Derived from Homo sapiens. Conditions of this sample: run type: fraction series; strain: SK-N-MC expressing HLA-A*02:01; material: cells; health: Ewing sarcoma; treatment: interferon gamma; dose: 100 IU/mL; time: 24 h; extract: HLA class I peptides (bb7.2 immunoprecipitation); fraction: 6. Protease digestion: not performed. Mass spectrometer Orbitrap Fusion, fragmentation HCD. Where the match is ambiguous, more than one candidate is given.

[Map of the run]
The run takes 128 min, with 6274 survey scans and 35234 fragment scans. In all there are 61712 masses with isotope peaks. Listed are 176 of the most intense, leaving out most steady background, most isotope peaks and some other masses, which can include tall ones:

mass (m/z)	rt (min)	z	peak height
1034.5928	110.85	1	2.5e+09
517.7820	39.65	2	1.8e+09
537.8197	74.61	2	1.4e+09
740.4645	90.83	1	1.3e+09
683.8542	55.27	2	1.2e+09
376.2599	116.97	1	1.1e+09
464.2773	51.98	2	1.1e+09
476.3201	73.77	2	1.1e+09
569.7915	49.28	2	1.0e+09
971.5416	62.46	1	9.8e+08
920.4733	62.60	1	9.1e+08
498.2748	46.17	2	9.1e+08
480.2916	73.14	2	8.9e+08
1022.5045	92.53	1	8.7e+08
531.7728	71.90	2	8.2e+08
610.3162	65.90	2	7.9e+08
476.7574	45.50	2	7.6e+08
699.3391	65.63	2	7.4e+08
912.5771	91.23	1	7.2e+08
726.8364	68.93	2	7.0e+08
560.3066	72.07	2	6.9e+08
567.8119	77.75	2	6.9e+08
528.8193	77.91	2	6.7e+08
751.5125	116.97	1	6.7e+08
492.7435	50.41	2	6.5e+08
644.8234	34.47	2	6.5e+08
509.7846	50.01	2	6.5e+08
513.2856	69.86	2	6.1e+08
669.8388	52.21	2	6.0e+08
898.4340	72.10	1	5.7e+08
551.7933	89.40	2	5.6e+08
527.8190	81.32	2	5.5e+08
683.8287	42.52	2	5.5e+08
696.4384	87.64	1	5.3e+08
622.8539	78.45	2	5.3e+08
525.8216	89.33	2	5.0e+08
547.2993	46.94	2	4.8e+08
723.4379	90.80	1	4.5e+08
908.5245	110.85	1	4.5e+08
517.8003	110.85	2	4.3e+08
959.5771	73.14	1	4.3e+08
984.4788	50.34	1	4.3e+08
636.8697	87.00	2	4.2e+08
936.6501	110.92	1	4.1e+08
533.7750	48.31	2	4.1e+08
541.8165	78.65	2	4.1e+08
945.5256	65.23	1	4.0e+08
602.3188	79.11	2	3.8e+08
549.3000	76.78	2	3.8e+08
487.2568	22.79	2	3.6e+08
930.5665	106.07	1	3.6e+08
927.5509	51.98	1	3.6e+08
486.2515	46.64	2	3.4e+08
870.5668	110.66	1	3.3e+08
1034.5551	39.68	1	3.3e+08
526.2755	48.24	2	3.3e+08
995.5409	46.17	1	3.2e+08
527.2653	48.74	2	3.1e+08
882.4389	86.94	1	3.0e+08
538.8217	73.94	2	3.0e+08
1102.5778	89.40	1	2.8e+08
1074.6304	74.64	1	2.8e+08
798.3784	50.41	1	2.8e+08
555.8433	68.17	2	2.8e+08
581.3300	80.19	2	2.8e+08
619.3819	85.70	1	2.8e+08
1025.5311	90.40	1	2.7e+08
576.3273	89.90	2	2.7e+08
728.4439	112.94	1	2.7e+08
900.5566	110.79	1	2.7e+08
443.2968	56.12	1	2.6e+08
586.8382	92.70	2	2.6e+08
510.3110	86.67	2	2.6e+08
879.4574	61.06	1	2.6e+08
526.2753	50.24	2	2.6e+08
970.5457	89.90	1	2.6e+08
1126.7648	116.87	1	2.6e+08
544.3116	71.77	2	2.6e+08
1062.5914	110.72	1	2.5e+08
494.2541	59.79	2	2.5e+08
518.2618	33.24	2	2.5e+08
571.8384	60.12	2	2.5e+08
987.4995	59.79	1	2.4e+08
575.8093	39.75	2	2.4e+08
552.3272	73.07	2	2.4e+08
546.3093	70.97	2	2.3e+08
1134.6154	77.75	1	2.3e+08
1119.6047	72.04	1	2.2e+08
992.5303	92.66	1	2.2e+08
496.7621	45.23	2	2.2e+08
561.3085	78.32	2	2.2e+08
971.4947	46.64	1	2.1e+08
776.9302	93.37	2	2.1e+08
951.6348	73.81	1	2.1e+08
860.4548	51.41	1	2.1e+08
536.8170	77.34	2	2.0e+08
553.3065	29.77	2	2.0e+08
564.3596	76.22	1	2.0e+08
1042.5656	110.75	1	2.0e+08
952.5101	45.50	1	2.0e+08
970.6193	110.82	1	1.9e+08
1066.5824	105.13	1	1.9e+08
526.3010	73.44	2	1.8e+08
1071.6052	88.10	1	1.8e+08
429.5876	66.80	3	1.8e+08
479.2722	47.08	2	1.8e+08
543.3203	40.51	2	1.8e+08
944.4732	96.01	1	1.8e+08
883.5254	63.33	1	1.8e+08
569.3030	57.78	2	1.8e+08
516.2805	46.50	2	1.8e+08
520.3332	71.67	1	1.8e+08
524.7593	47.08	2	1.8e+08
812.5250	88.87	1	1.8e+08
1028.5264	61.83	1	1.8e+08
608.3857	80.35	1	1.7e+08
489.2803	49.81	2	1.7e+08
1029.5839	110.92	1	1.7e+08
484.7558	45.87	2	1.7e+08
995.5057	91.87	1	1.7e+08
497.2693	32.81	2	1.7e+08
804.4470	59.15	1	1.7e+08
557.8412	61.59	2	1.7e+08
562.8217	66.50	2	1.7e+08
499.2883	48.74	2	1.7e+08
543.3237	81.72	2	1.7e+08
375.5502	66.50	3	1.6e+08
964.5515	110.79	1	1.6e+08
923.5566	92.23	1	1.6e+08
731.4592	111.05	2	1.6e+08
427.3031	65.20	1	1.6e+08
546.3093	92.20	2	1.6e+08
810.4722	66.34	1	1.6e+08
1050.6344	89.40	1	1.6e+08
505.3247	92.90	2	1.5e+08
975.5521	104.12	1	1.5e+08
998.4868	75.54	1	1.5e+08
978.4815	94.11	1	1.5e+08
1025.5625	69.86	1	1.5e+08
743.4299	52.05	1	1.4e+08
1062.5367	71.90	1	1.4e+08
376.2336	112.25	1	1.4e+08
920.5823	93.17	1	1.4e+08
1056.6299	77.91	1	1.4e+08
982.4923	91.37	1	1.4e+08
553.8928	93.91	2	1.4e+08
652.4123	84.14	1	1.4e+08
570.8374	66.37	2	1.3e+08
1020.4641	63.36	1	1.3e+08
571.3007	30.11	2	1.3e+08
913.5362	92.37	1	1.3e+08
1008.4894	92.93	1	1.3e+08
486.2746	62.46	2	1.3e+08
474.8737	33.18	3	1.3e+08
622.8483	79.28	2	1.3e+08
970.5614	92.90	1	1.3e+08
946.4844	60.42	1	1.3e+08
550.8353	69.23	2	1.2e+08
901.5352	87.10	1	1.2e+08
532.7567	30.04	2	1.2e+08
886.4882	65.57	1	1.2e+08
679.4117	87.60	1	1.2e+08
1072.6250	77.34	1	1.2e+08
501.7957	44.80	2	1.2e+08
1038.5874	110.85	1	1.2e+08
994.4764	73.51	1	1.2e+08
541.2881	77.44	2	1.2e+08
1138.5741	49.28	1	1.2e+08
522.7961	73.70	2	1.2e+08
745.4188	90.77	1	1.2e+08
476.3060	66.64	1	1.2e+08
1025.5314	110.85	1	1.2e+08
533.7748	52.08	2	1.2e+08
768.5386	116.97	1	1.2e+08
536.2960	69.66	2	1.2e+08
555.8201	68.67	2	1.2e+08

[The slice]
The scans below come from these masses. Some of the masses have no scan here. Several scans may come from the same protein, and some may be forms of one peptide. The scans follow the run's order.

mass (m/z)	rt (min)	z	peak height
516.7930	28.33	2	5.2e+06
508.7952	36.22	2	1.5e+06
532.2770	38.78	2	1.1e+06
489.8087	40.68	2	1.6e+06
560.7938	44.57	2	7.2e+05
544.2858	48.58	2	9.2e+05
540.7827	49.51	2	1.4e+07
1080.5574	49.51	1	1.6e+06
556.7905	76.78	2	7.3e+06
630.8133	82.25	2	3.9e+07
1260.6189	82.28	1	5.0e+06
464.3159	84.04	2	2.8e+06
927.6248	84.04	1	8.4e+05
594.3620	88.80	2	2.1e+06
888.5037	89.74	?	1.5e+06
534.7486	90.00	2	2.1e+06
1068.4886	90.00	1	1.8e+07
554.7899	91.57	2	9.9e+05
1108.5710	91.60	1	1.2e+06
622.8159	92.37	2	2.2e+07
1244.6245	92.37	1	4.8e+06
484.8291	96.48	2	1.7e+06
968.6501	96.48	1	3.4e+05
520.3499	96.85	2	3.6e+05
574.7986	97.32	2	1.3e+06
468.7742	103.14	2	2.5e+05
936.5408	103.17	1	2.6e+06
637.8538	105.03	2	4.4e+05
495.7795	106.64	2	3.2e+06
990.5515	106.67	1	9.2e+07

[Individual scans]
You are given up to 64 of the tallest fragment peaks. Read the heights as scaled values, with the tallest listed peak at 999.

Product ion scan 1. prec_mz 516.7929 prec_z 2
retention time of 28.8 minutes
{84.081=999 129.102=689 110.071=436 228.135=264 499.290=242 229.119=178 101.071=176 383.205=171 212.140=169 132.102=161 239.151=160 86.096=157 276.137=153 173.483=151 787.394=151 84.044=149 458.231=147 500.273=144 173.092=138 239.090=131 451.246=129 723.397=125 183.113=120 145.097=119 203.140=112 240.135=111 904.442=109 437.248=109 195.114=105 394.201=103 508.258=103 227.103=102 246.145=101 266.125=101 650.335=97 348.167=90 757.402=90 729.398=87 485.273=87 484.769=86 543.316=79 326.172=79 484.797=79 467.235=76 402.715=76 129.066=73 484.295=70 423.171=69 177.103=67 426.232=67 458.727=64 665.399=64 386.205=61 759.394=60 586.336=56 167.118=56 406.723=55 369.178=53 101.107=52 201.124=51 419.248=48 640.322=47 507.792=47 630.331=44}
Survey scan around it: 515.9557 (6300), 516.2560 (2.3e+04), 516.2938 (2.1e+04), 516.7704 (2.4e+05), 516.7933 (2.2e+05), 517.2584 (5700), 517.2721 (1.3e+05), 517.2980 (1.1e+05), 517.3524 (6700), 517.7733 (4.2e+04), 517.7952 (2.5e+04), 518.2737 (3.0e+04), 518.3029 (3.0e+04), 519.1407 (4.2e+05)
Assignment: KM[+15.9949]KPEVTAL
Chance of being right: 45%
Other candidates: TGLNMLVTAL 40%
More than one sequence is compatible with the scan.
Protein: Ethanolamine kinase 1 (ETNK1, Q9HBU6), if the peptide is right
Peak labels (best match): y1 (132.102), y2 (203.140), b2 (276.137), b5 (630.331), b6 (729.398), b8++ (451.246), b2-CH4SO (212.140), b6-CH4SO (665.399), b7-H2O++ (406.723), a1 (101.107), prec-CH4SO++ (484.797), prec-H2O++ (507.792), immonium E-H2O (84.044), immonium K-NH3 (84.081), immonium L/I (86.096)
Apparently also in the isolation window: KM[+15.9949]FQVHQV/2 at m/z 516.77, with y2 (246.145), y3 (383.205), b5 (650.335), y6 (757.402), b6 (787.394), y7 (904.442)

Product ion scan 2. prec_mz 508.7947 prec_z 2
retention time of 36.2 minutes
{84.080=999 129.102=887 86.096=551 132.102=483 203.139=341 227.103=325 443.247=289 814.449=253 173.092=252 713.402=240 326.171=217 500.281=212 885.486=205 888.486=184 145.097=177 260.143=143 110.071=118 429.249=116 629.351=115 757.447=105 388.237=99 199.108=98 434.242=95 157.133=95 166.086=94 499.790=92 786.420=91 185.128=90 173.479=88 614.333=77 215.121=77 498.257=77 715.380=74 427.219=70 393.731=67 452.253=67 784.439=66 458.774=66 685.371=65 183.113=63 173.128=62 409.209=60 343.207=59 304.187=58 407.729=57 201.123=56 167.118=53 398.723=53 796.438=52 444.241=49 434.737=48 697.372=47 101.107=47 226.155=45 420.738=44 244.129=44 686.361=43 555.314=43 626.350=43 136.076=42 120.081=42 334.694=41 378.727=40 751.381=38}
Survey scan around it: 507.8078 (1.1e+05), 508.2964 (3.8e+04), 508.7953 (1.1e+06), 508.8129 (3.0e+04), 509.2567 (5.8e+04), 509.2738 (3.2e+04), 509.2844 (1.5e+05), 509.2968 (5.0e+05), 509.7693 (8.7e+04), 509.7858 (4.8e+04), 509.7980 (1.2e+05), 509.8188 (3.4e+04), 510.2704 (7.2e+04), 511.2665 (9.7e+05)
Assignment: KMKPEVTAL
Chance of being right: 99%
Protein: Ethanolamine kinase 1 (ETNK1, Q9HBU6)
Peak labels: y1 (132.102), y2 (203.139), y3 (304.187), y6 (629.351), y7 (757.447), y8 (888.486), b2 (260.143), b3 (388.237), b5 (614.333), b6 (713.402), b7 (814.449), b7++ (407.729), b8 (885.486), b8++ (443.247), y2-H2O (185.128), b7-H2O (796.438), b7-H2O++ (398.723), b8-H2O++ (434.242), b8-NH3++ (434.737), a1 (101.107), prec-H2O++ (499.790), prec-NH3++ (500.281), int TA-CO (145.097), int TA (173.092), int VT-CO (173.128), int VT-H2O (183.113), int PE-CO (199.108), int VT (201.123), int KP (226.155), int PE (227.103), int PEV (326.171), int PEVT (427.219), int PEVTA (498.257), immonium K-NH3 (84.080), immonium L/I (86.096)

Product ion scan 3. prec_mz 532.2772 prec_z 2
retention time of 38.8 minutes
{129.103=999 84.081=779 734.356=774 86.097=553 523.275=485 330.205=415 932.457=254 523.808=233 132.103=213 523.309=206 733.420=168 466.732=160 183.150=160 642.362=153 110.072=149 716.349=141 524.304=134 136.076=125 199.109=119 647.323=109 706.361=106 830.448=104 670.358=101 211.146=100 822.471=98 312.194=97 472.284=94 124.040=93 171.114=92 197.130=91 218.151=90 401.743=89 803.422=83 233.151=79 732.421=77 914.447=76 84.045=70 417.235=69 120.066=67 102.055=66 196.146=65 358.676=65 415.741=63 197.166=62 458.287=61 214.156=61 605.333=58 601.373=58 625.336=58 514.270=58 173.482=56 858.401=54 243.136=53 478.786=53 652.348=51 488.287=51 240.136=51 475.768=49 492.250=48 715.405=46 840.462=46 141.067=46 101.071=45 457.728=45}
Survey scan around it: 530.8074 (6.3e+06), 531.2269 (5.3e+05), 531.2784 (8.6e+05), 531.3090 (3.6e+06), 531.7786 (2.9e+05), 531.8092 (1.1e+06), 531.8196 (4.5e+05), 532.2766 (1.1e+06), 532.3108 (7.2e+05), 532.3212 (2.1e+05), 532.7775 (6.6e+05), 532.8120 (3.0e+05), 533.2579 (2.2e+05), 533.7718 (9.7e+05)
Assignment: RIM[+15.9949]ETSPTL
Chance of being right: 99%
Protein: Rab11 family-interacting protein 5 (RAB11FIP5, Q9BXF6)
Peak labels: y1 (132.103), y2 (233.151), y3 (330.205), b3 (417.235), b5 (647.323), b6 (734.356), b8 (932.457), b8++ (466.732), y3-H2O (312.194), b6-CH4SO (670.358), b6-H2O (716.349), b6-H2O++ (358.676), b8-H2O (914.447), b8-H2O++ (457.728), a6 (706.361), prec-H2O++ (523.275), immonium E-H2O (84.045), immonium L/I (86.097), immonium E (102.055)

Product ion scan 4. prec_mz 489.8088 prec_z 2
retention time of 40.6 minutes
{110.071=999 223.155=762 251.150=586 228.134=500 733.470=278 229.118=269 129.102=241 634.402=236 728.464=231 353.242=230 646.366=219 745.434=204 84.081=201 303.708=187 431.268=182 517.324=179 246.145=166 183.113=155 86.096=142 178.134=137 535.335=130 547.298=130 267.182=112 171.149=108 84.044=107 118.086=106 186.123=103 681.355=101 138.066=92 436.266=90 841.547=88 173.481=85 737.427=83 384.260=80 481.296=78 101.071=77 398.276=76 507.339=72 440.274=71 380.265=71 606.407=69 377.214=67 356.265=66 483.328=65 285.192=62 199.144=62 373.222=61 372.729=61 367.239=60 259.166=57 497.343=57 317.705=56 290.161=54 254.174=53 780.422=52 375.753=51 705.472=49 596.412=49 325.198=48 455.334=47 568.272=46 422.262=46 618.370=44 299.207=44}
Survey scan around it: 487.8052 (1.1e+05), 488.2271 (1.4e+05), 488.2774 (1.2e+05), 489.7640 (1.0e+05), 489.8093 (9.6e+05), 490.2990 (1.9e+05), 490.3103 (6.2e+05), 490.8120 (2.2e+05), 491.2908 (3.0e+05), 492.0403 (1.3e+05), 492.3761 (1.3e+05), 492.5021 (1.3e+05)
Assignment: HIGKVVVQV
Chance of being right: 99%
Protein: Fatty acid synthase (FASN, P49327)
Peak labels: y1 (118.086), y2 (246.145), y7 (728.464), y8 (841.547), b2 (251.150), b4 (436.266), b5 (535.335), b6 (634.402), b6++ (317.705), b7 (733.470), b7++ (367.239), b8++ (431.268), y2-H2O (228.134), y2-NH3 (229.118), b3-H2O (290.161), b5-H2O (517.324), b5-H2O++ (259.166), b8-H2O++ (422.262), a2 (223.155), a5 (507.339), a6 (606.407), a7 (705.472), prec-NH3++ (481.296), int VV-CO (171.149), int GK (186.123), int VV (199.144), int GKV (285.192), int IGK (299.207), int GKVV (384.260), int IGKV (398.276), immonium Q-NH3 (84.044), immonium K-NH3 (84.081), immonium L/I (86.096), immonium Q (101.071), immonium H (110.071)

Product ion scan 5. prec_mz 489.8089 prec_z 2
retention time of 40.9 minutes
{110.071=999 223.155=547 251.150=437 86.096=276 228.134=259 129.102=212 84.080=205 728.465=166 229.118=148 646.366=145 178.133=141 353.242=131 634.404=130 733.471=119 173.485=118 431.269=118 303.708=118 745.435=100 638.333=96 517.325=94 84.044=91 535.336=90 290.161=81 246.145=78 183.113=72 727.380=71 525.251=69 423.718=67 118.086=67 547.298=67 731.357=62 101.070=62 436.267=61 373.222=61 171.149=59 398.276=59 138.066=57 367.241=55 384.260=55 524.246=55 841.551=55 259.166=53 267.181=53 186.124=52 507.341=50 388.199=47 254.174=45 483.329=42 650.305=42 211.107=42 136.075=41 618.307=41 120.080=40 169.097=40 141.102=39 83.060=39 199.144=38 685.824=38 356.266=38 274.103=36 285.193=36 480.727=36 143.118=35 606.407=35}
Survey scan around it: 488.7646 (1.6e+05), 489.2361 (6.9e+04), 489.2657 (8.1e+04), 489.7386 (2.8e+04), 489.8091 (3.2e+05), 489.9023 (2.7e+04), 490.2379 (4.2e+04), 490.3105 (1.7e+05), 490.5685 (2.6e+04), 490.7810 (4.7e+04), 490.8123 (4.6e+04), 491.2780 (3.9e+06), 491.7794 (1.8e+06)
The same precursor as scan 4 and at about the same time. Shared peaks include scan 4's b6, b7, b7++, b8++, y1, y2, y7 and y8.
Assignment: HIGKVVVQV
Chance of being right: 99%
Protein: Fatty acid synthase (FASN, P49327)
Peak labels: y1 (118.086), y2 (246.145), y7 (728.465), y8 (841.551), b2 (251.150), b4 (436.267), b5 (535.336), b6 (634.404), b7 (733.471), b7++ (367.241), b8++ (431.269), y2-H2O (228.134), y2-NH3 (229.118), b3-H2O (290.161), b5-H2O (517.325), b5-H2O++ (259.166), a2 (223.155), a5 (507.341), a6 (606.407), int VV-CO (171.149), int GK (186.124), int VV (199.144), int GKV (285.193), int GKVV (384.260), int IGKV (398.276), immonium Q-NH3 (84.044), immonium K-NH3 (84.080), immonium L/I (86.096), immonium Q (101.070), immonium H (110.071)

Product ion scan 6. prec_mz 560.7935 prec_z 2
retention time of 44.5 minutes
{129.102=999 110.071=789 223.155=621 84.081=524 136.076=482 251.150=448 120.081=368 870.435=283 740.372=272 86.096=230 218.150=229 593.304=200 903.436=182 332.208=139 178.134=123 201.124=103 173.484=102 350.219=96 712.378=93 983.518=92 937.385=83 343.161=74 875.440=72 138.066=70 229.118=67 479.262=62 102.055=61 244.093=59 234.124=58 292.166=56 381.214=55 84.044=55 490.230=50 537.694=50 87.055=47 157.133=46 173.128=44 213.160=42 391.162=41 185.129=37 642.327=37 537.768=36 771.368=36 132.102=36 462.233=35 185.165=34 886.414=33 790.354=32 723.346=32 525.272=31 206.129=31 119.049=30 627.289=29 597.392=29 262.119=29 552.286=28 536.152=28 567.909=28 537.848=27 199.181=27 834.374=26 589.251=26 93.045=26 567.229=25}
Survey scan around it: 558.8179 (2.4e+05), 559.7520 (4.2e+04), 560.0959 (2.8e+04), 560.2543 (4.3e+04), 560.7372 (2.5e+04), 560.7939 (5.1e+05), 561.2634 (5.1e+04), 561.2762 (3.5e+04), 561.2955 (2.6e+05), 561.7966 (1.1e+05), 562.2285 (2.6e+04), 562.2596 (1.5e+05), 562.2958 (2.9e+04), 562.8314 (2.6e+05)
Assignment: HIVENFYKA
Chance of being right: 99%
Protein: Serine/threonine-protein phosphatase 4 regulatory subunit 3B (PPP4R3B, Q5MIZ7)
Peak labels: y2 (218.150), y3 (381.214), y5 (642.327), y6 (771.368), y7 (870.435), y8 (983.518), b2 (251.150), b3 (350.219), b4 (479.262), b5 (593.304), b6 (740.372), b7 (903.436), y2-NH3 (201.124), b3-H2O (332.208), b6-NH3 (723.346), b7-NH3 (886.414), a2 (223.155), a6 (712.378), a7 (875.440), prec-NH3++ (552.286), int IV-CO (185.165), int IV (213.160), int VE (229.118), int NF-CO (234.124), int EN (244.093), int NF (262.119), int YK (292.166), int VEN (343.161), int ENF (391.162), int VENF (490.230), immonium E-H2O (84.044), immonium K-NH3 (84.081), immonium L/I (86.096), immonium N (87.055), immonium E (102.055), immonium H (110.071), immonium F (120.081), immonium Y (136.076)

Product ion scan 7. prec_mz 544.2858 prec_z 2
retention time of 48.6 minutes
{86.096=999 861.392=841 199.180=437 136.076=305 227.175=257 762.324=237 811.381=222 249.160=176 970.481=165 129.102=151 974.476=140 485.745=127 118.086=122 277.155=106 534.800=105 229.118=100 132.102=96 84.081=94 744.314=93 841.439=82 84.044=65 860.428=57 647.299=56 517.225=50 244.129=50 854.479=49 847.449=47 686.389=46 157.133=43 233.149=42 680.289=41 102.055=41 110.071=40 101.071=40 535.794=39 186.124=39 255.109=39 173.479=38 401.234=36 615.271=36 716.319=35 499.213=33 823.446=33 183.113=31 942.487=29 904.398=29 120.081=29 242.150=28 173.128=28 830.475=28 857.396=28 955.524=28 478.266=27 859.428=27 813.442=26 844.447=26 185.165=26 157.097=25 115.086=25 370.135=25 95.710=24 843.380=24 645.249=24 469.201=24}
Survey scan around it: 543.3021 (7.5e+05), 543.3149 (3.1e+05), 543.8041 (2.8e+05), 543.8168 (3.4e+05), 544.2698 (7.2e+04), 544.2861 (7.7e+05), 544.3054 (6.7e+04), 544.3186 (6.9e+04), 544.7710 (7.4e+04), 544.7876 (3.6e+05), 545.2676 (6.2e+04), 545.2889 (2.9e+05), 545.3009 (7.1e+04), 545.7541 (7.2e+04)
Assignment: LLVDRDEEV
Chance of being right: 99%
Protein: Ethanolamine kinase 1 (ETNK1, Q9HBU6)
Peak labels: y1 (118.086), y5 (647.299), y6 (762.324), y7 (861.392), y8 (974.476), b2 (227.175), b7 (841.439), b8 (970.481), b8++ (485.745), y2-H2O (229.118), y6-H2O (744.314), y7-H2O (843.380), a2 (199.180), a7 (813.442), a8 (942.487), immonium E-H2O (84.044), immonium L/I (86.096), immonium E (102.055)

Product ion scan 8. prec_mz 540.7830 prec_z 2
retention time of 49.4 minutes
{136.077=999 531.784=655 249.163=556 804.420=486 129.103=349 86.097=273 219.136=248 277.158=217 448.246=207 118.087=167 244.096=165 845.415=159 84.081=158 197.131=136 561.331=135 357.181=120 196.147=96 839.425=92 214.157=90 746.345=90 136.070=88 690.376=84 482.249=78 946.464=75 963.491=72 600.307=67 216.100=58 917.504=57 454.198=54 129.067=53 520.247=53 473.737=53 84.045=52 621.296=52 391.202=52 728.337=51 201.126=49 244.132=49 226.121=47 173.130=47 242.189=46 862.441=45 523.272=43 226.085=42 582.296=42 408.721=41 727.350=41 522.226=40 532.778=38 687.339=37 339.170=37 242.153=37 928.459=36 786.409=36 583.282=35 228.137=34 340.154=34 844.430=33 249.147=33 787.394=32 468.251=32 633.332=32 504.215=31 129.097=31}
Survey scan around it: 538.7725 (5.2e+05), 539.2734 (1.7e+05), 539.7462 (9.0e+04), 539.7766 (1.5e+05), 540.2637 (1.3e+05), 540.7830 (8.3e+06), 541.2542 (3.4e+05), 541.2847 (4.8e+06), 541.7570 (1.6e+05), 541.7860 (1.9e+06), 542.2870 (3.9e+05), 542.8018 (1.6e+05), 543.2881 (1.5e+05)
Assignment: YLNEIKDSV
Chance of being right: 99%
Protein: Elongation factor 2 (EEF2, P13639)
Peak labels: y1 (118.087), y4 (448.246), y5 (561.331), y6 (690.376), y7 (804.420), y8 (917.504), b2 (277.158), b3 (391.202), b4 (520.247), b5 (633.332), b8 (963.491), b8++ (482.249), y7-H2O (786.409), y7-NH3 (787.394), b8-NH3 (946.464), b8-NH3++ (473.737), a2 (249.163), prec-H2O++ (531.784), int NE-CO (216.100), int NE-H2O (226.085), int LN (228.137), int IK (242.189), int NE (244.096), int KD (244.132), int LNE-H2O (339.170), int LNE (357.181), immonium E-H2O (84.045), immonium K-NH3 (84.081), immonium L/I (86.097), immonium Y (136.077)

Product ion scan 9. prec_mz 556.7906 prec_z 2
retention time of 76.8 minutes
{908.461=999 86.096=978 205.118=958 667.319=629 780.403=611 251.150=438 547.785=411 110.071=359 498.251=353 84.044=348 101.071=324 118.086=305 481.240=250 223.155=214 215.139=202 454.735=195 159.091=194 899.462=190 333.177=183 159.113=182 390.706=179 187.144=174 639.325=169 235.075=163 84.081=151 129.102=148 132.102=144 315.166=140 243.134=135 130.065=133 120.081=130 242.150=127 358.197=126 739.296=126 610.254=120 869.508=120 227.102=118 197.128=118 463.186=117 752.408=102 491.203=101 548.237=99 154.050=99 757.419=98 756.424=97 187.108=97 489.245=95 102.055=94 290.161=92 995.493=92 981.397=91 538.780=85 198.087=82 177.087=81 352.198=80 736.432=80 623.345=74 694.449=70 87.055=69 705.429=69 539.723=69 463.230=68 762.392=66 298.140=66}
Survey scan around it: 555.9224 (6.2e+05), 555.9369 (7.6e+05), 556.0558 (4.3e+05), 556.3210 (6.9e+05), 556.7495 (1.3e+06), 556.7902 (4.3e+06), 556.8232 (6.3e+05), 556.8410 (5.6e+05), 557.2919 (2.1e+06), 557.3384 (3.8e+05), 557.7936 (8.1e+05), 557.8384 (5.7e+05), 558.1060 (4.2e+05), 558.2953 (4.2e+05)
Assignment: HLTEWLQSV
Chance of being right: 99%
Protein: Probable ATP-dependent RNA helicase DDX60 (DDX60, Q8IY21)
Peak labels: y1 (118.086), y2 (205.118), y3 (333.177), b2 (251.150), b3 (352.198), b4 (481.240), b5 (667.319), b6 (780.403), b6++ (390.706), b7 (908.461), b7++ (454.735), b8 (995.493), b8++ (498.251), y2-H2O (187.108), y3-H2O (315.166), b4-H2O (463.230), b6-H2O (762.392), b8-H2O++ (489.245), a2 (223.155), a5 (639.325), a6 (752.408), prec-H2O++ (547.785), int LT-CO (187.144), int LT-H2O (197.128), int LT (215.139), int LQ (242.150), immonium E-H2O (84.044), immonium L/I (86.096), immonium Q (101.071), immonium E (102.055), immonium H (110.071), immonium W (159.091)

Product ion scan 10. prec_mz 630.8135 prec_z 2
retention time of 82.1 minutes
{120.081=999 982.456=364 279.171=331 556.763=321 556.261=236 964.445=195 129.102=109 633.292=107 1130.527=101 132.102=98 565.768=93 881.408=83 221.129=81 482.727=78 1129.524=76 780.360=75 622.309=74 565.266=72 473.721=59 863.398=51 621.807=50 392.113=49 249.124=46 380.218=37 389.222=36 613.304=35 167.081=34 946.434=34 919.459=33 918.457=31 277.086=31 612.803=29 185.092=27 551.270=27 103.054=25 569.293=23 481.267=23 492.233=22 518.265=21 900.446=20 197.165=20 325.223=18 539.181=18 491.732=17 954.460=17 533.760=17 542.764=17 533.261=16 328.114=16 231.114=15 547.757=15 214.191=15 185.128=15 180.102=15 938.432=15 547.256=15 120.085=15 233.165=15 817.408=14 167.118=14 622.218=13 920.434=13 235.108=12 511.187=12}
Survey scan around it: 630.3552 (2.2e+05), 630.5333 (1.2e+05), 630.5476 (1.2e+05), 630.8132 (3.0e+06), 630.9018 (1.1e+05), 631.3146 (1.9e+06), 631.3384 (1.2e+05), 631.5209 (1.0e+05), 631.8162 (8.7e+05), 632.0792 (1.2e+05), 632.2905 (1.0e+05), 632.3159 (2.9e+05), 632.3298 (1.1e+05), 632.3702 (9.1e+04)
Assignment: KIM[+15.9949]EDFTTFL
Chance of being right: 99%
Protein: Probable ATP-dependent RNA helicase DDX60 (DDX60, Q8IY21)
Peak labels: y1 (132.102), y2 (279.171), y3 (380.218), y4 (481.267), b3 (389.222), b4 (518.265), b5 (633.292), b6 (780.360), b7 (881.408), b8 (982.456), b8++ (491.732), b9 (1129.524), b9++ (565.266), b3-CH4SO (325.223), b5-CH4SO (569.293), b7-CH4SO (817.408), b7-H2O (863.398), b8-CH4SO (918.457), b8-H2O (964.445), b8-H2O++ (482.727), b9-H2O++ (556.261), a2 (214.191), a8 (954.460), prec-H2O++ (621.807), int FT-CO (221.129), int FT-H2O (231.114), int FT (249.124), int M[+15.9949]E (277.086), int M[+15.9949]ED (392.113), int M[+15.9949]EDF (539.181), immonium F (120.081), b9-H2O++ 13C (556.763), b9++ 13C (565.768), prec-H2O++ 13C (622.309), b8-CH4SO 13C (919.459), b9 13C (1130.527)

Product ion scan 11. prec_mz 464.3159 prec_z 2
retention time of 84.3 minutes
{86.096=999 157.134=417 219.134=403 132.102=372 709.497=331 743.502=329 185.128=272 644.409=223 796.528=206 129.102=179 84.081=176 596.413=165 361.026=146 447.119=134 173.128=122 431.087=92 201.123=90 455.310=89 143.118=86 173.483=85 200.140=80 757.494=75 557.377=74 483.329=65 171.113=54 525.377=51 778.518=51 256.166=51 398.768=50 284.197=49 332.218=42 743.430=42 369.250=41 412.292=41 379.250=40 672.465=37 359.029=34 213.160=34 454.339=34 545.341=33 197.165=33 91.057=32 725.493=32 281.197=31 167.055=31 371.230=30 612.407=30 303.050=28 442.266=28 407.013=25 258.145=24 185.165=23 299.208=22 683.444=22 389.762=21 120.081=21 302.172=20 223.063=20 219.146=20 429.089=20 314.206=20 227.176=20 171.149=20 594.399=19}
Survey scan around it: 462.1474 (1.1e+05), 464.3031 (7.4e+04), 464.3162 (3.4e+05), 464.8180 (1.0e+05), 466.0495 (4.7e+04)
Assignment: ALAKVLLSL
Chance of being right: 99%
Protein: Fatty acid synthase (FASN, P49327)
Peak labels: y1 (132.102), y2 (219.134), y3 (332.218), y6 (672.465), y7 (743.502), b2 (185.128), b3 (256.166), b5 (483.329), b6 (596.413), b7 (709.497), b8 (796.528), b8++ (398.768), y2-H2O (201.123), y3-H2O (314.206), y7-H2O (725.493), b8-H2O (778.518), b8-H2O++ (389.762), a2 (157.134), prec-H2O++ (455.310), int VL-CO (185.165), int AK (200.140), int VL (213.160), int LL (227.176), int AKV (299.208), int LAKV (412.292), int KVLL (454.339), immonium K-NH3 (84.081), immonium L/I (86.096)

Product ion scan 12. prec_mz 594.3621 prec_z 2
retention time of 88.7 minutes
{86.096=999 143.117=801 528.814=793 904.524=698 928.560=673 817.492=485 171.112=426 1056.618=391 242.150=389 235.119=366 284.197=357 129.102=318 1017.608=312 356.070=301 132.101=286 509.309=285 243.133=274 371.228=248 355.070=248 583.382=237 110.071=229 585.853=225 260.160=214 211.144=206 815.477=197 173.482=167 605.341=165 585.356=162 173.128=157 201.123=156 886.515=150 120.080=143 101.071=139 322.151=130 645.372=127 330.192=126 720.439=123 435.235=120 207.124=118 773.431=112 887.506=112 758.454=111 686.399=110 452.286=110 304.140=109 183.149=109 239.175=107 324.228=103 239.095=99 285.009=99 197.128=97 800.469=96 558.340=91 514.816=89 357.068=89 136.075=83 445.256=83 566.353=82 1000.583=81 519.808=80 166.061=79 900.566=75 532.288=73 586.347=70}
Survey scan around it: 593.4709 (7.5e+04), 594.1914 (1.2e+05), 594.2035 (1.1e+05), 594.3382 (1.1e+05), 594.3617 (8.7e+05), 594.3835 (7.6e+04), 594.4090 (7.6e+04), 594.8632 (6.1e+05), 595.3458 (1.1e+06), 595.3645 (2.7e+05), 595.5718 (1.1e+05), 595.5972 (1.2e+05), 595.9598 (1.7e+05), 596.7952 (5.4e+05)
Assignment: GLLSPHPLLQL
Chance of being right: 99%
Protein: Fatty acid synthase (FASN, P49327)
Peak labels: y1 (132.101), y2 (260.160), y5 (583.382), y6 (720.439), y7 (817.492), y8 (904.524), y9 (1017.608), y9++ (509.309), b2 (171.112), b3 (284.197), b4 (371.228), b6 (605.341), b8 (815.477), b9 (928.560), b10 (1056.618), b10++ (528.814), y2-H2O (242.150), y2-NH3 (243.133), y5-NH3 (566.353), y7-NH3 (800.469), y8-H2O (886.515), y8-NH3 (887.506), y9-NH3 (1000.583), b10-H2O++ (519.808), a2 (143.117), a9 (900.566), prec-H2O++ (585.356), prec-NH3++ (585.853), int LS-CO (173.128), int PL-CO (183.149), int LS (201.123), int PH-CO (207.124), int PL (211.144), int PH (235.119), int SPH-H2O (304.140), int SPH (322.151), int PLL (324.228), int LSPH (435.235), int PHPL (445.256), int PLLQ (452.286), int PHPLL (558.340), int PHPLLQ (686.399), immonium L/I (86.096), immonium Q (101.071), immonium H (110.071)

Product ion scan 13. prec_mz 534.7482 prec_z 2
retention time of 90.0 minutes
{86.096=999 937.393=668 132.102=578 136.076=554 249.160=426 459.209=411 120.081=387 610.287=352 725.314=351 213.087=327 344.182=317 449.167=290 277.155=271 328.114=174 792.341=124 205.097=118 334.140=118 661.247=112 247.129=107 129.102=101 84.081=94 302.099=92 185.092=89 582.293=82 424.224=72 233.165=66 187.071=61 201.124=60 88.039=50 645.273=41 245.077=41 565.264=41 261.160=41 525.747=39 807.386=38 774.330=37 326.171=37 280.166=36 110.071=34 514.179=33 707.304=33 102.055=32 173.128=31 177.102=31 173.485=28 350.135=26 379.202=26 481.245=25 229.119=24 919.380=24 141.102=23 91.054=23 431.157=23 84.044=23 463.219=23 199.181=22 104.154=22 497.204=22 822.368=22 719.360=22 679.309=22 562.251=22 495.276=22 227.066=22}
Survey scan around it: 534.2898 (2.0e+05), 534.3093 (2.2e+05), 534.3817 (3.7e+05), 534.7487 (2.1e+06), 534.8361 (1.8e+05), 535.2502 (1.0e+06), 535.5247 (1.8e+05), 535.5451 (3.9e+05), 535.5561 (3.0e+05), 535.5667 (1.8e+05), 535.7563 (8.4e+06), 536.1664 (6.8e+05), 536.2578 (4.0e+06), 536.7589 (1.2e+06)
Assignment: YLFGEDPDI
Chance of being right: 99%
Protein: E3 ubiquitin-protein ligase UBR1 (UBR1, Q8IWV7)
Peak labels: y1 (132.102), y2 (247.129), y3 (344.182), y4 (459.209), y6 (645.273), y7 (792.341), b2 (277.155), b3 (424.224), b4 (481.245), b5 (610.287), b6 (725.314), b7 (822.368), b8 (937.393), y2-H2O (229.119), y3-H2O (326.171), y7-H2O (774.330), b6-H2O (707.304), b8-H2O (919.380), a2 (249.160), a5 (582.293), prec-H2O++ (525.747), int FG-CO (177.102), int DP-CO (185.092), int GE (187.071), int FG (205.097), int DP (213.087), int ED-H2O (227.066), int LF-CO (233.165), int ED (245.077), int LF (261.160), int GED (302.099), int DPD (328.114), int FGE (334.140), int FGED (449.167), immonium E-H2O (84.044), immonium L/I (86.096), immonium D (88.039), immonium E (102.055), immonium F (120.081), immonium Y (136.076)

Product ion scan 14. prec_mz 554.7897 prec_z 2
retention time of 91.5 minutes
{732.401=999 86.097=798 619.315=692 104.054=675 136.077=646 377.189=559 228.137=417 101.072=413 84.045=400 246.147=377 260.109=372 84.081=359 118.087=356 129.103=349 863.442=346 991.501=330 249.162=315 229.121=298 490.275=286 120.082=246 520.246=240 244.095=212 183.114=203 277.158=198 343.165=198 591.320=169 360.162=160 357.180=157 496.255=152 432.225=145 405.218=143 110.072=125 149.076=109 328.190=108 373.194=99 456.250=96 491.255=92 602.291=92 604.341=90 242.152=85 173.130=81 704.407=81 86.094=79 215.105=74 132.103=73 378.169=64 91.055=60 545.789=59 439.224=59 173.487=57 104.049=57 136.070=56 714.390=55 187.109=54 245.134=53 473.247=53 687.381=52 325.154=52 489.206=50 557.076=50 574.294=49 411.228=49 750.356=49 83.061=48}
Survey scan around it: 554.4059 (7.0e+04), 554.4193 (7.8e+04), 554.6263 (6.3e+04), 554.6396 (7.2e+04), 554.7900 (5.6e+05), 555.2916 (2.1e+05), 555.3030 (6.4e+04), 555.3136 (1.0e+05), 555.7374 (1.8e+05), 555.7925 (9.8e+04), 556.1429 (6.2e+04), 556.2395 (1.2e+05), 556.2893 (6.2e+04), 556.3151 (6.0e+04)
Assignment: YLQDVIMQV
Chance of being right: 99%
Protein: Zinc finger protein 511 (ZNF511, Q8NB15)
Peak labels: y1 (118.087), y2 (246.147), y3 (377.189), y4 (490.275), b2 (277.158), b3 (405.218), b4 (520.246), b5 (619.315), b6 (732.401), b7 (863.442), b8 (991.501), y2-H2O (228.137), y2-NH3 (229.121), y3-NH3 (360.162), y4-NH3 (473.247), b5-NH3 (602.291), b6-H2O (714.390), a2 (249.162), a5 (591.320), a6 (704.407), prec-H2O++ (545.789), int DV-CO (187.109), int DV (215.105), int LQ (242.152), int QD (244.095), int IM (245.134), int MQ (260.109), int DVI (328.190), int QDV (343.165), int LQD (357.180), int IMQ (373.194), int LQDV (456.250), immonium Q-NH3 (84.045), immonium L/I (86.097), immonium Q (101.072), immonium M (104.054), immonium Y (136.077)

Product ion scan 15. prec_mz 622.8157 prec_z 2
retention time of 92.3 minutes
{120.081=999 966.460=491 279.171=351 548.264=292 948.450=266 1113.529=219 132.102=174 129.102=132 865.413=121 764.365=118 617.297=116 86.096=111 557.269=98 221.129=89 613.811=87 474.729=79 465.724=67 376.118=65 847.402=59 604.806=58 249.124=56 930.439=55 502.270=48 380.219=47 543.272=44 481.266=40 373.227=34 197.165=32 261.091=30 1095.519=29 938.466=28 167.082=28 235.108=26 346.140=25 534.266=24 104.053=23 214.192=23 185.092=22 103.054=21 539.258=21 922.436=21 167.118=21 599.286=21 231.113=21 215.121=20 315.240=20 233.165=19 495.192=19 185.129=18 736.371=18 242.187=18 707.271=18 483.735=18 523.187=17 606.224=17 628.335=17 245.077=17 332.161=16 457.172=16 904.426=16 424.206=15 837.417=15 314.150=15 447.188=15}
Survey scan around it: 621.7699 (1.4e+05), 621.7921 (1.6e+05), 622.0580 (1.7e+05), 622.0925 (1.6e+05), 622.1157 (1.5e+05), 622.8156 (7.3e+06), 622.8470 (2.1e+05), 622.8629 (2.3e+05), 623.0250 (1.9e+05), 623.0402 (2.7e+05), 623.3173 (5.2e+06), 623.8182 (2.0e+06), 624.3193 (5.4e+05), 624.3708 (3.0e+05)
Relative to scan 10, this peptide measures about 16.00 Da lighter. Shared peaks include that scan's y1, y2, y3 and y4. Shifted by that mass: that scan's b3 to 373.227, b4 to 502.270, b5 to 617.297, b6 to 764.365, b7 to 865.413.
Assignment: KIMEDFTTFL
Chance of being right: 99%
Protein: Probable ATP-dependent RNA helicase DDX60 (DDX60, Q8IY21)
Peak labels: y1 (132.102), y2 (279.171), y3 (380.219), y4 (481.266), y5 (628.335), b2 (242.187), b3 (373.227), b4 (502.270), b5 (617.297), b6 (764.365), b7 (865.413), b8 (966.460), b8++ (483.735), b9 (1113.529), b9++ (557.269), b5-H2O (599.286), b7-H2O (847.402), b7-H2O++ (424.206), b8-H2O (948.450), b8-H2O++ (474.729), b9-H2O (1095.519), b9-H2O++ (548.264), a2 (214.192), a6 (736.371), a7 (837.417), a8 (938.466), prec-H2O++ (613.811), int FT-CO (221.129), int FT-H2O (231.113), int ED (245.077), int FT (249.124), int ME (261.091), int MED (376.118), int MEDF (523.187), immonium L/I (86.096), immonium M (104.053), immonium F (120.081)

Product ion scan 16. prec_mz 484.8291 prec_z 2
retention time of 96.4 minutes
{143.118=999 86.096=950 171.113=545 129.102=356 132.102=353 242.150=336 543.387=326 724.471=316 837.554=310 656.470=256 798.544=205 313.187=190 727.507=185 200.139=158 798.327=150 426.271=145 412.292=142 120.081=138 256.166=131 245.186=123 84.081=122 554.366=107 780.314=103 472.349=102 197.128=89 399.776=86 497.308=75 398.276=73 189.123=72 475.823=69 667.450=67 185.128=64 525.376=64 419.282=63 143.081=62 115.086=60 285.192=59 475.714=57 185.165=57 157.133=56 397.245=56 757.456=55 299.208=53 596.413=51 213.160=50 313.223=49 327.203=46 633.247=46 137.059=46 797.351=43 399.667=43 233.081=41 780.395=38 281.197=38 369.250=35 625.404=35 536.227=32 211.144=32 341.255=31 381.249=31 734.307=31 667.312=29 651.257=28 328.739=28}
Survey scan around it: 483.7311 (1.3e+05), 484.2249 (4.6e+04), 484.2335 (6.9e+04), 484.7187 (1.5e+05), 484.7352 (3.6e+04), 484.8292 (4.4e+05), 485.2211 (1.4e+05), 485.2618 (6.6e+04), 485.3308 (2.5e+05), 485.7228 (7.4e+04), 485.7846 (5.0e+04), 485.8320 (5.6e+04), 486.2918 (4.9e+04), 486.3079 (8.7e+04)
Assignment: GLAALAKVLL
Chance of being right: 99%
Protein: Fatty acid synthase (FASN, P49327)
Peak labels: y1 (132.102), y2 (245.186), y4 (472.349), y5 (543.387), y6 (656.470), y6++ (328.739), y7 (727.507), y8 (798.544), y8++ (399.776), b2 (171.113), b3 (242.150), b4 (313.187), b5 (426.271), b6 (497.308), b7 (625.404), b8 (724.471), b9 (837.554), b9++ (419.282), a2 (143.118), a4 (285.192), a5 (398.276), prec-H2O++ (475.823), int AA-CO (115.086), int AA (143.081), int LA-CO (157.133), int LA (185.128), int VL-CO (185.165), int AK (200.139), int VL (213.160), int LAA (256.166), int AKV (299.208), int LAK (313.223), int AALA (327.203), int KVL (341.255), int LAAL (369.250), int LAKV (412.292), immonium K-NH3 (84.081), immonium L/I (86.096)

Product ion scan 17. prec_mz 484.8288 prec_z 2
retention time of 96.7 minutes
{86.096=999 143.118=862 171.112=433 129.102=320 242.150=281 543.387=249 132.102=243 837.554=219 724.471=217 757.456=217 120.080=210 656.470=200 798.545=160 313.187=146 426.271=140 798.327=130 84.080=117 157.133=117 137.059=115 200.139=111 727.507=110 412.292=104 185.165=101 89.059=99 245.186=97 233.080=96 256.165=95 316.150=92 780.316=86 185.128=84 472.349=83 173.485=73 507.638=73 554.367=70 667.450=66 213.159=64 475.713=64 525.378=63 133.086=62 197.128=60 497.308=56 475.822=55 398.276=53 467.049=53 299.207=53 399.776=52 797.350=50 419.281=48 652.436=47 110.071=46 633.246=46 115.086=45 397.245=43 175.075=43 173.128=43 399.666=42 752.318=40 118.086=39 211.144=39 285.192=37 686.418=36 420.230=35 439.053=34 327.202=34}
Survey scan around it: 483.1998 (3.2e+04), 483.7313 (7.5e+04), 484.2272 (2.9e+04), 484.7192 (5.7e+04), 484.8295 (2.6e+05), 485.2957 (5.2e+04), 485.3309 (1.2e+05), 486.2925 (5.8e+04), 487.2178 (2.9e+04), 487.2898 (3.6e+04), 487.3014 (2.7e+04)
Same precursor as scan 16 and at about the same time. The peaks in common include scan 16's y1, y2, y4, y5, y6, y7, y8 and y8++.
Assignment: GLAALAKVLL
Chance of being right: 99%
Protein: Fatty acid synthase (FASN, P49327)
Peak labels: y1 (132.102), y2 (245.186), y4 (472.349), y5 (543.387), y6 (656.470), y7 (727.507), y8 (798.545), y8++ (399.776), b2 (171.112), b3 (242.150), b4 (313.187), b5 (426.271), b6 (497.308), b8 (724.471), b9 (837.554), b9++ (419.281), a2 (143.118), a4 (285.192), a5 (398.276), prec-H2O++ (475.822), int LA-CO (157.133), int LA (185.128), int VL-CO (185.165), int AK (200.139), int VL (213.159), int LAA (256.165), int AKV (299.207), int AALA (327.202), int LAKV (412.292), immonium K-NH3 (84.080), immonium L/I (86.096)

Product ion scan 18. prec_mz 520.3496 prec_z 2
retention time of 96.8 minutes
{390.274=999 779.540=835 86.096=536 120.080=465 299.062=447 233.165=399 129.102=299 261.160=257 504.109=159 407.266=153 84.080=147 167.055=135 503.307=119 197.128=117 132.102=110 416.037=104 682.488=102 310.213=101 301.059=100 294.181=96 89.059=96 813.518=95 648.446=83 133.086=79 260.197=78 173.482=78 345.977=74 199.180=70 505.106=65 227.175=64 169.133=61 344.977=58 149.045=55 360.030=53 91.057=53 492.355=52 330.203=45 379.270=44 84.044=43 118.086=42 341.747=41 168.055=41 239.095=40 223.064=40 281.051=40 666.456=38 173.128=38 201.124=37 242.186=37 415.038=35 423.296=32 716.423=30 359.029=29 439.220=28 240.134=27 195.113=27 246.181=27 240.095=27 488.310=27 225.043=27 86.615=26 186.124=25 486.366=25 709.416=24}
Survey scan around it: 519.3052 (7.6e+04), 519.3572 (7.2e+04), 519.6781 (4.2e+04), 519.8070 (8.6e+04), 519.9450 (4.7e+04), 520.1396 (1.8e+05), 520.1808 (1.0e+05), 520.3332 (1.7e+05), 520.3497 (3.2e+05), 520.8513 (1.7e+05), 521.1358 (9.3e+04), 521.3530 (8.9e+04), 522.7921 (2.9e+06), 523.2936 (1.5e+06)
Assignment: FLPPVLLKL
Chance of being right: 99%
Protein: Proteasome adapter and scaffold protein ECM29 (ECPAS, Q5VYK3)
Peak labels: y1 (132.102), y2 (260.197), y4 (486.366), y6 (682.488), y6++ (341.747), y7 (779.540), y7++ (390.274), b2 (261.160), y2-H2O (242.186), a2 (233.165), int PV-CO (169.133), int PP (195.113), int PV (197.128), int LL-CO (199.180), int LL (227.175), int PPV (294.181), int PVL (310.213), int LPPV (407.266), int PVLL (423.296), int PPVLLK (648.446), immonium K-NH3 (84.080), immonium L/I (86.096), immonium F (120.080)

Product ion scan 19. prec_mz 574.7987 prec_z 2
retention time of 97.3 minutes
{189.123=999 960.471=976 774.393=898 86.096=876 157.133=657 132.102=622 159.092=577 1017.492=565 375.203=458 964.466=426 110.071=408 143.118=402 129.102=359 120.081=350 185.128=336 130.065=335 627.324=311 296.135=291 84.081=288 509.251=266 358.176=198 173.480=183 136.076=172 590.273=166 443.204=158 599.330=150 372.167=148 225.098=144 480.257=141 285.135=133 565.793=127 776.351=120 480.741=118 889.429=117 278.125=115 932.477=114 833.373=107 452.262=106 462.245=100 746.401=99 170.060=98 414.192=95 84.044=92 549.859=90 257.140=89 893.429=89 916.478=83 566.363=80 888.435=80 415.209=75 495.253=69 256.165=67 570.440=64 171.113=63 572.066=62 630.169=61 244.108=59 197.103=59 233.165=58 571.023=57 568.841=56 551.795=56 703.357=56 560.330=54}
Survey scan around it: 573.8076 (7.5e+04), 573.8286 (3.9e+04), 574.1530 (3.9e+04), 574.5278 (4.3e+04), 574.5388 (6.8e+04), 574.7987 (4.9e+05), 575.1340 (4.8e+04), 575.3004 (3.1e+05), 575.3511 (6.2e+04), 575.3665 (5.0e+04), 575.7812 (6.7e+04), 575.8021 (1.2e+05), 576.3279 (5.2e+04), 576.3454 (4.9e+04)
Assignment: ALASHFFWGL
Chance of being right: 99%
Protein: Ethanolamine kinase 1 (ETNK1, Q9HBU6) (or a close relative)
Peak labels: y1 (132.102), y2 (189.123), y3 (375.203), y7 (893.429), y8 (964.466), b2 (185.128), b3 (256.165), b5 (480.257), b6 (627.324), b7 (774.393), b8 (960.471), b8++ (480.741), b9 (1017.492), b9++ (509.251), y2-H2O (171.113), b5-H2O (462.245), a2 (157.133), a5 (452.262), a6 (599.330), a7 (746.401), a8 (932.477), prec-H2O++ (565.793), int SH-CO (197.103), int SH (225.098), int WG (244.108), int HF-CO (257.140), int ASH-H2O (278.125), int HF (285.135), int ASH (296.135), int SHF (372.167), int ASHF (443.204), immonium L/I (86.096), immonium H (110.071), immonium F (120.081), immonium W (159.092)

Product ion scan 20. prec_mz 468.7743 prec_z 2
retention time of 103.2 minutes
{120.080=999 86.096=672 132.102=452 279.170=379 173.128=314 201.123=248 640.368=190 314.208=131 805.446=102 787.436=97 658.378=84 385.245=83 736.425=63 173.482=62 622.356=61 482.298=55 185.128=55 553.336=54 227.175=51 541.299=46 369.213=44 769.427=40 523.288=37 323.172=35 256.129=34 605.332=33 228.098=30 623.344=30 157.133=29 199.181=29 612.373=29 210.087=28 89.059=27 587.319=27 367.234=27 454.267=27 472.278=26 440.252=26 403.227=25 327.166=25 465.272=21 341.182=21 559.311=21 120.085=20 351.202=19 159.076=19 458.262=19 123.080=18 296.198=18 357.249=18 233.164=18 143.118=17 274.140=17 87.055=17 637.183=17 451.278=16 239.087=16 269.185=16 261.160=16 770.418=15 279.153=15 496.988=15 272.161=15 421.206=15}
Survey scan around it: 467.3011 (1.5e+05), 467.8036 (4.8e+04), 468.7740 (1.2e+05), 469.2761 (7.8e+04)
Assignment: SLLASSVFL
Chance of being right: 99%
Protein: Adenylate cyclase type 6 (ADCY6, O43306)
Peak labels: y1 (132.102), y2 (279.170), y4 (465.272), y6 (623.344), y7 (736.425), b2 (201.123), b3 (314.208), b4 (385.245), b5 (472.278), b6 (559.311), b7 (658.378), b8 (805.446), y2-H2O (261.160), y6-H2O (605.332), b3-H2O (296.198), b4-H2O (367.234), b5-H2O (454.267), b6-H2O (541.299), b7-H2O (640.368), b8-H2O (787.436), a2 (173.128), a4 (357.249), int LA-CO (157.133), int AS (159.076), int LA (185.128), int LL-CO (199.181), int LL (227.175), int SSV-H2O (256.129), int LAS (272.161), int SSV (274.140), int SSVF (421.206), immonium L/I (86.096), immonium F (120.080)

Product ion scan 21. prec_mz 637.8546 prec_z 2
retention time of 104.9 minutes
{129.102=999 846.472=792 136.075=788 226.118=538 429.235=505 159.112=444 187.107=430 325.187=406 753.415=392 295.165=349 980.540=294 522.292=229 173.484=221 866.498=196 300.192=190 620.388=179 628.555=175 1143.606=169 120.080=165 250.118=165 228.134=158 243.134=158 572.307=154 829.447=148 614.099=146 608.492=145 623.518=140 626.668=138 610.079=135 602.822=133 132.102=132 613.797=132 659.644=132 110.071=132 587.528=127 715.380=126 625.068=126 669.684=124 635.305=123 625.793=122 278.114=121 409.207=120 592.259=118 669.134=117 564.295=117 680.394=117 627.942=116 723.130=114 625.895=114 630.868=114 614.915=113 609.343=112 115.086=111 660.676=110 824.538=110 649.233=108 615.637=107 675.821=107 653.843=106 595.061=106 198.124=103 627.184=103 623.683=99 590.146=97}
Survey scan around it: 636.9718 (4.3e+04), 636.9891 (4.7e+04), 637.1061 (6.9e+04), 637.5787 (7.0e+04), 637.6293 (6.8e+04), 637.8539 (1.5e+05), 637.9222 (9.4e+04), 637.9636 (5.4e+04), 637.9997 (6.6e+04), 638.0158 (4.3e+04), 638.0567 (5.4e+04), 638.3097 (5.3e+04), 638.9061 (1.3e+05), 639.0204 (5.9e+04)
Assignment: SVLEPQVLNYL
Chance of being right: 99%
Protein: Proteasome adapter and scaffold protein ECM29 (ECPAS, Q5VYK3)
Peak labels: y1 (132.102), y2 (295.165), y3 (409.207), y4 (522.292), y7 (846.472), b2 (187.107), b3 (300.192), b4 (429.235), b7 (753.415), b8 (866.498), b9 (980.540), b10 (1143.606), y7-NH3 (829.447), a2 (159.112), int PQV (325.187), int PQVLNY (715.380), immonium Y (136.075)

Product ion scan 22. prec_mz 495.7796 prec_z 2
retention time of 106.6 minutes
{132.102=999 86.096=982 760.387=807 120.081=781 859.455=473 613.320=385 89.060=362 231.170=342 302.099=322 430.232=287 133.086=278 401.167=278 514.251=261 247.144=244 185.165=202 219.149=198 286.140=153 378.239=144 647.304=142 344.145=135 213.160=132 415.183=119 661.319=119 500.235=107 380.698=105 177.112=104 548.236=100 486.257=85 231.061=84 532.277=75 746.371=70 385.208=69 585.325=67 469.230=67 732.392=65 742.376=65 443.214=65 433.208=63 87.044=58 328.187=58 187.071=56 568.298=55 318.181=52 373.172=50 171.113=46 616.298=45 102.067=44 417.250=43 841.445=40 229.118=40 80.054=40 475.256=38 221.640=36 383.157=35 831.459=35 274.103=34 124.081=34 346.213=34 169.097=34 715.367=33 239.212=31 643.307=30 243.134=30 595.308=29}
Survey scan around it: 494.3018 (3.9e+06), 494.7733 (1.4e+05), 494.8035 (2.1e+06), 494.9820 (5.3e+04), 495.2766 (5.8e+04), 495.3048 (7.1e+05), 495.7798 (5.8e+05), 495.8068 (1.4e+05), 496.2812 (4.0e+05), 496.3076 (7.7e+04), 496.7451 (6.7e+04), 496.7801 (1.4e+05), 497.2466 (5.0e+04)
Assignment: VLDDAVFVL
Chance of being right: 99%
Protein: Protein-L-histidine N-pros-methyltransferase (METTL9, Q9H1A3)
Peak labels: y1 (132.102), y2 (231.170), y3 (378.239), b2 (213.160), b3 (328.187), b4 (443.214), b5 (514.251), b6 (613.320), b7 (760.387), b8 (859.455), b6-H2O (595.308), b7-H2O (742.376), b8-H2O (841.445), a2 (185.165), a5 (486.257), a6 (585.325), a7 (732.392), a8 (831.459), int AV (171.113), int DA (187.071), int VF-CO (219.149), int LD (229.118), int DD (231.061), int VF (247.144), int DAV (286.140), int DDA (302.099), int AVF (318.181), int LDD (344.145), int VFV (346.213), int DDAV (401.167), int LDDA (415.183), int AVFV (417.250), int DAVF (433.208), immonium L/I (86.096), immonium F (120.081)

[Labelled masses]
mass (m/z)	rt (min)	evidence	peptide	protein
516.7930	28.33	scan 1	KM[+15.9949]KPEVTAL (only a guess)	ETNK1, if the peptide is right
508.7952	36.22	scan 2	KMKPEVTAL	ETNK1
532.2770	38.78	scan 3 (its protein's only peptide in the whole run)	RIM[+15.9949]ETSPTL	RAB11FIP5 (rests on one peptide)
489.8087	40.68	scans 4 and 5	HIGKVVVQV	FASN
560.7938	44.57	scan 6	HIVENFYKA	PPP4R3B
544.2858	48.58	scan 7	LLVDRDEEV	ETNK1
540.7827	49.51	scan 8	YLNEIKDSV	EEF2
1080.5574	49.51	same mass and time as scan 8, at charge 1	YLNEIKDSV	EEF2
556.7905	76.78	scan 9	HLTEWLQSV	DDX60
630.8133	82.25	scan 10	KIM[+15.9949]EDFTTFL	DDX60
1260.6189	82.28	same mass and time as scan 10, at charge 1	KIM[+15.9949]EDFTTFL	DDX60
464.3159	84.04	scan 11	ALAKVLLSL	FASN
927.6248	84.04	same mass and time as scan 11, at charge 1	ALAKVLLSL	FASN
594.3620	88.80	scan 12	GLLSPHPLLQL	FASN
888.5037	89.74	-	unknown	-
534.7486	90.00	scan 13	YLFGEDPDI	UBR1
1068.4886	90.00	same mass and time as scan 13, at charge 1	YLFGEDPDI	UBR1
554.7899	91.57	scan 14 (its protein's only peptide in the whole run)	YLQDVIMQV	ZNF511 (rests on one peptide)
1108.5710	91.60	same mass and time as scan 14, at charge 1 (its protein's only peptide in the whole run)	YLQDVIMQV	ZNF511 (rests on one peptide)
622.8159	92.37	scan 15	KIMEDFTTFL	DDX60
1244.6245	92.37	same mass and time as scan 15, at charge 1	KIMEDFTTFL	DDX60
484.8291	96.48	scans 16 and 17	GLAALAKVLL	FASN
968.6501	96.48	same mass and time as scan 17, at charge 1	GLAALAKVLL	FASN
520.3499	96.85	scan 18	FLPPVLLKL	ECPAS
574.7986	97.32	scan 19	ALASHFFWGL	ETNK1 (or a close relative)
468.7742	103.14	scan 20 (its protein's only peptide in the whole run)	SLLASSVFL	ADCY6 (rests on one peptide)
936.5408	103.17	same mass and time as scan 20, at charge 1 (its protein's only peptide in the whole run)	SLLASSVFL	ADCY6 (rests on one peptide)
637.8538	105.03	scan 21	SVLEPQVLNYL	ECPAS
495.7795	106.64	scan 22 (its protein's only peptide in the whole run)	VLDDAVFVL	METTL9 (rests on one peptide)
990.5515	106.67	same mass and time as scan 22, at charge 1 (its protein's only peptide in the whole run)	VLDDAVFVL	METTL9 (rests on one peptide)

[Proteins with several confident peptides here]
- Scans 2, 7 and 19: 3 peptides of Ethanolamine kinase 1 (ETNK1, Q9HBU6). These scans cover residues 175-183, 403-412 and 440-448 of its 452 residues. 1 of the peptides could also come from a close relative. Scan 1 may belong here too.
- Scans 4, 5, 11, 12, 16 and 17: 4 peptides of Fatty acid synthase (FASN, P49327). These scans cover residues 337-348, 1258-1268 and 1848-1856 of its 2511 residues.
- Scans 9, 10 and 15: 2 peptides of Probable ATP-dependent RNA helicase DDX60 (DDX60, Q8IY21). These scans cover residues 926-934 and 1531-1540 of its 1712 residues.
- Scans 18 and 21: 2 peptides of Proteasome adapter and scaffold protein ECM29 (ECPAS, Q5VYK3). These scans cover residues 39-47 and 1305-1315 of its 1845 residues.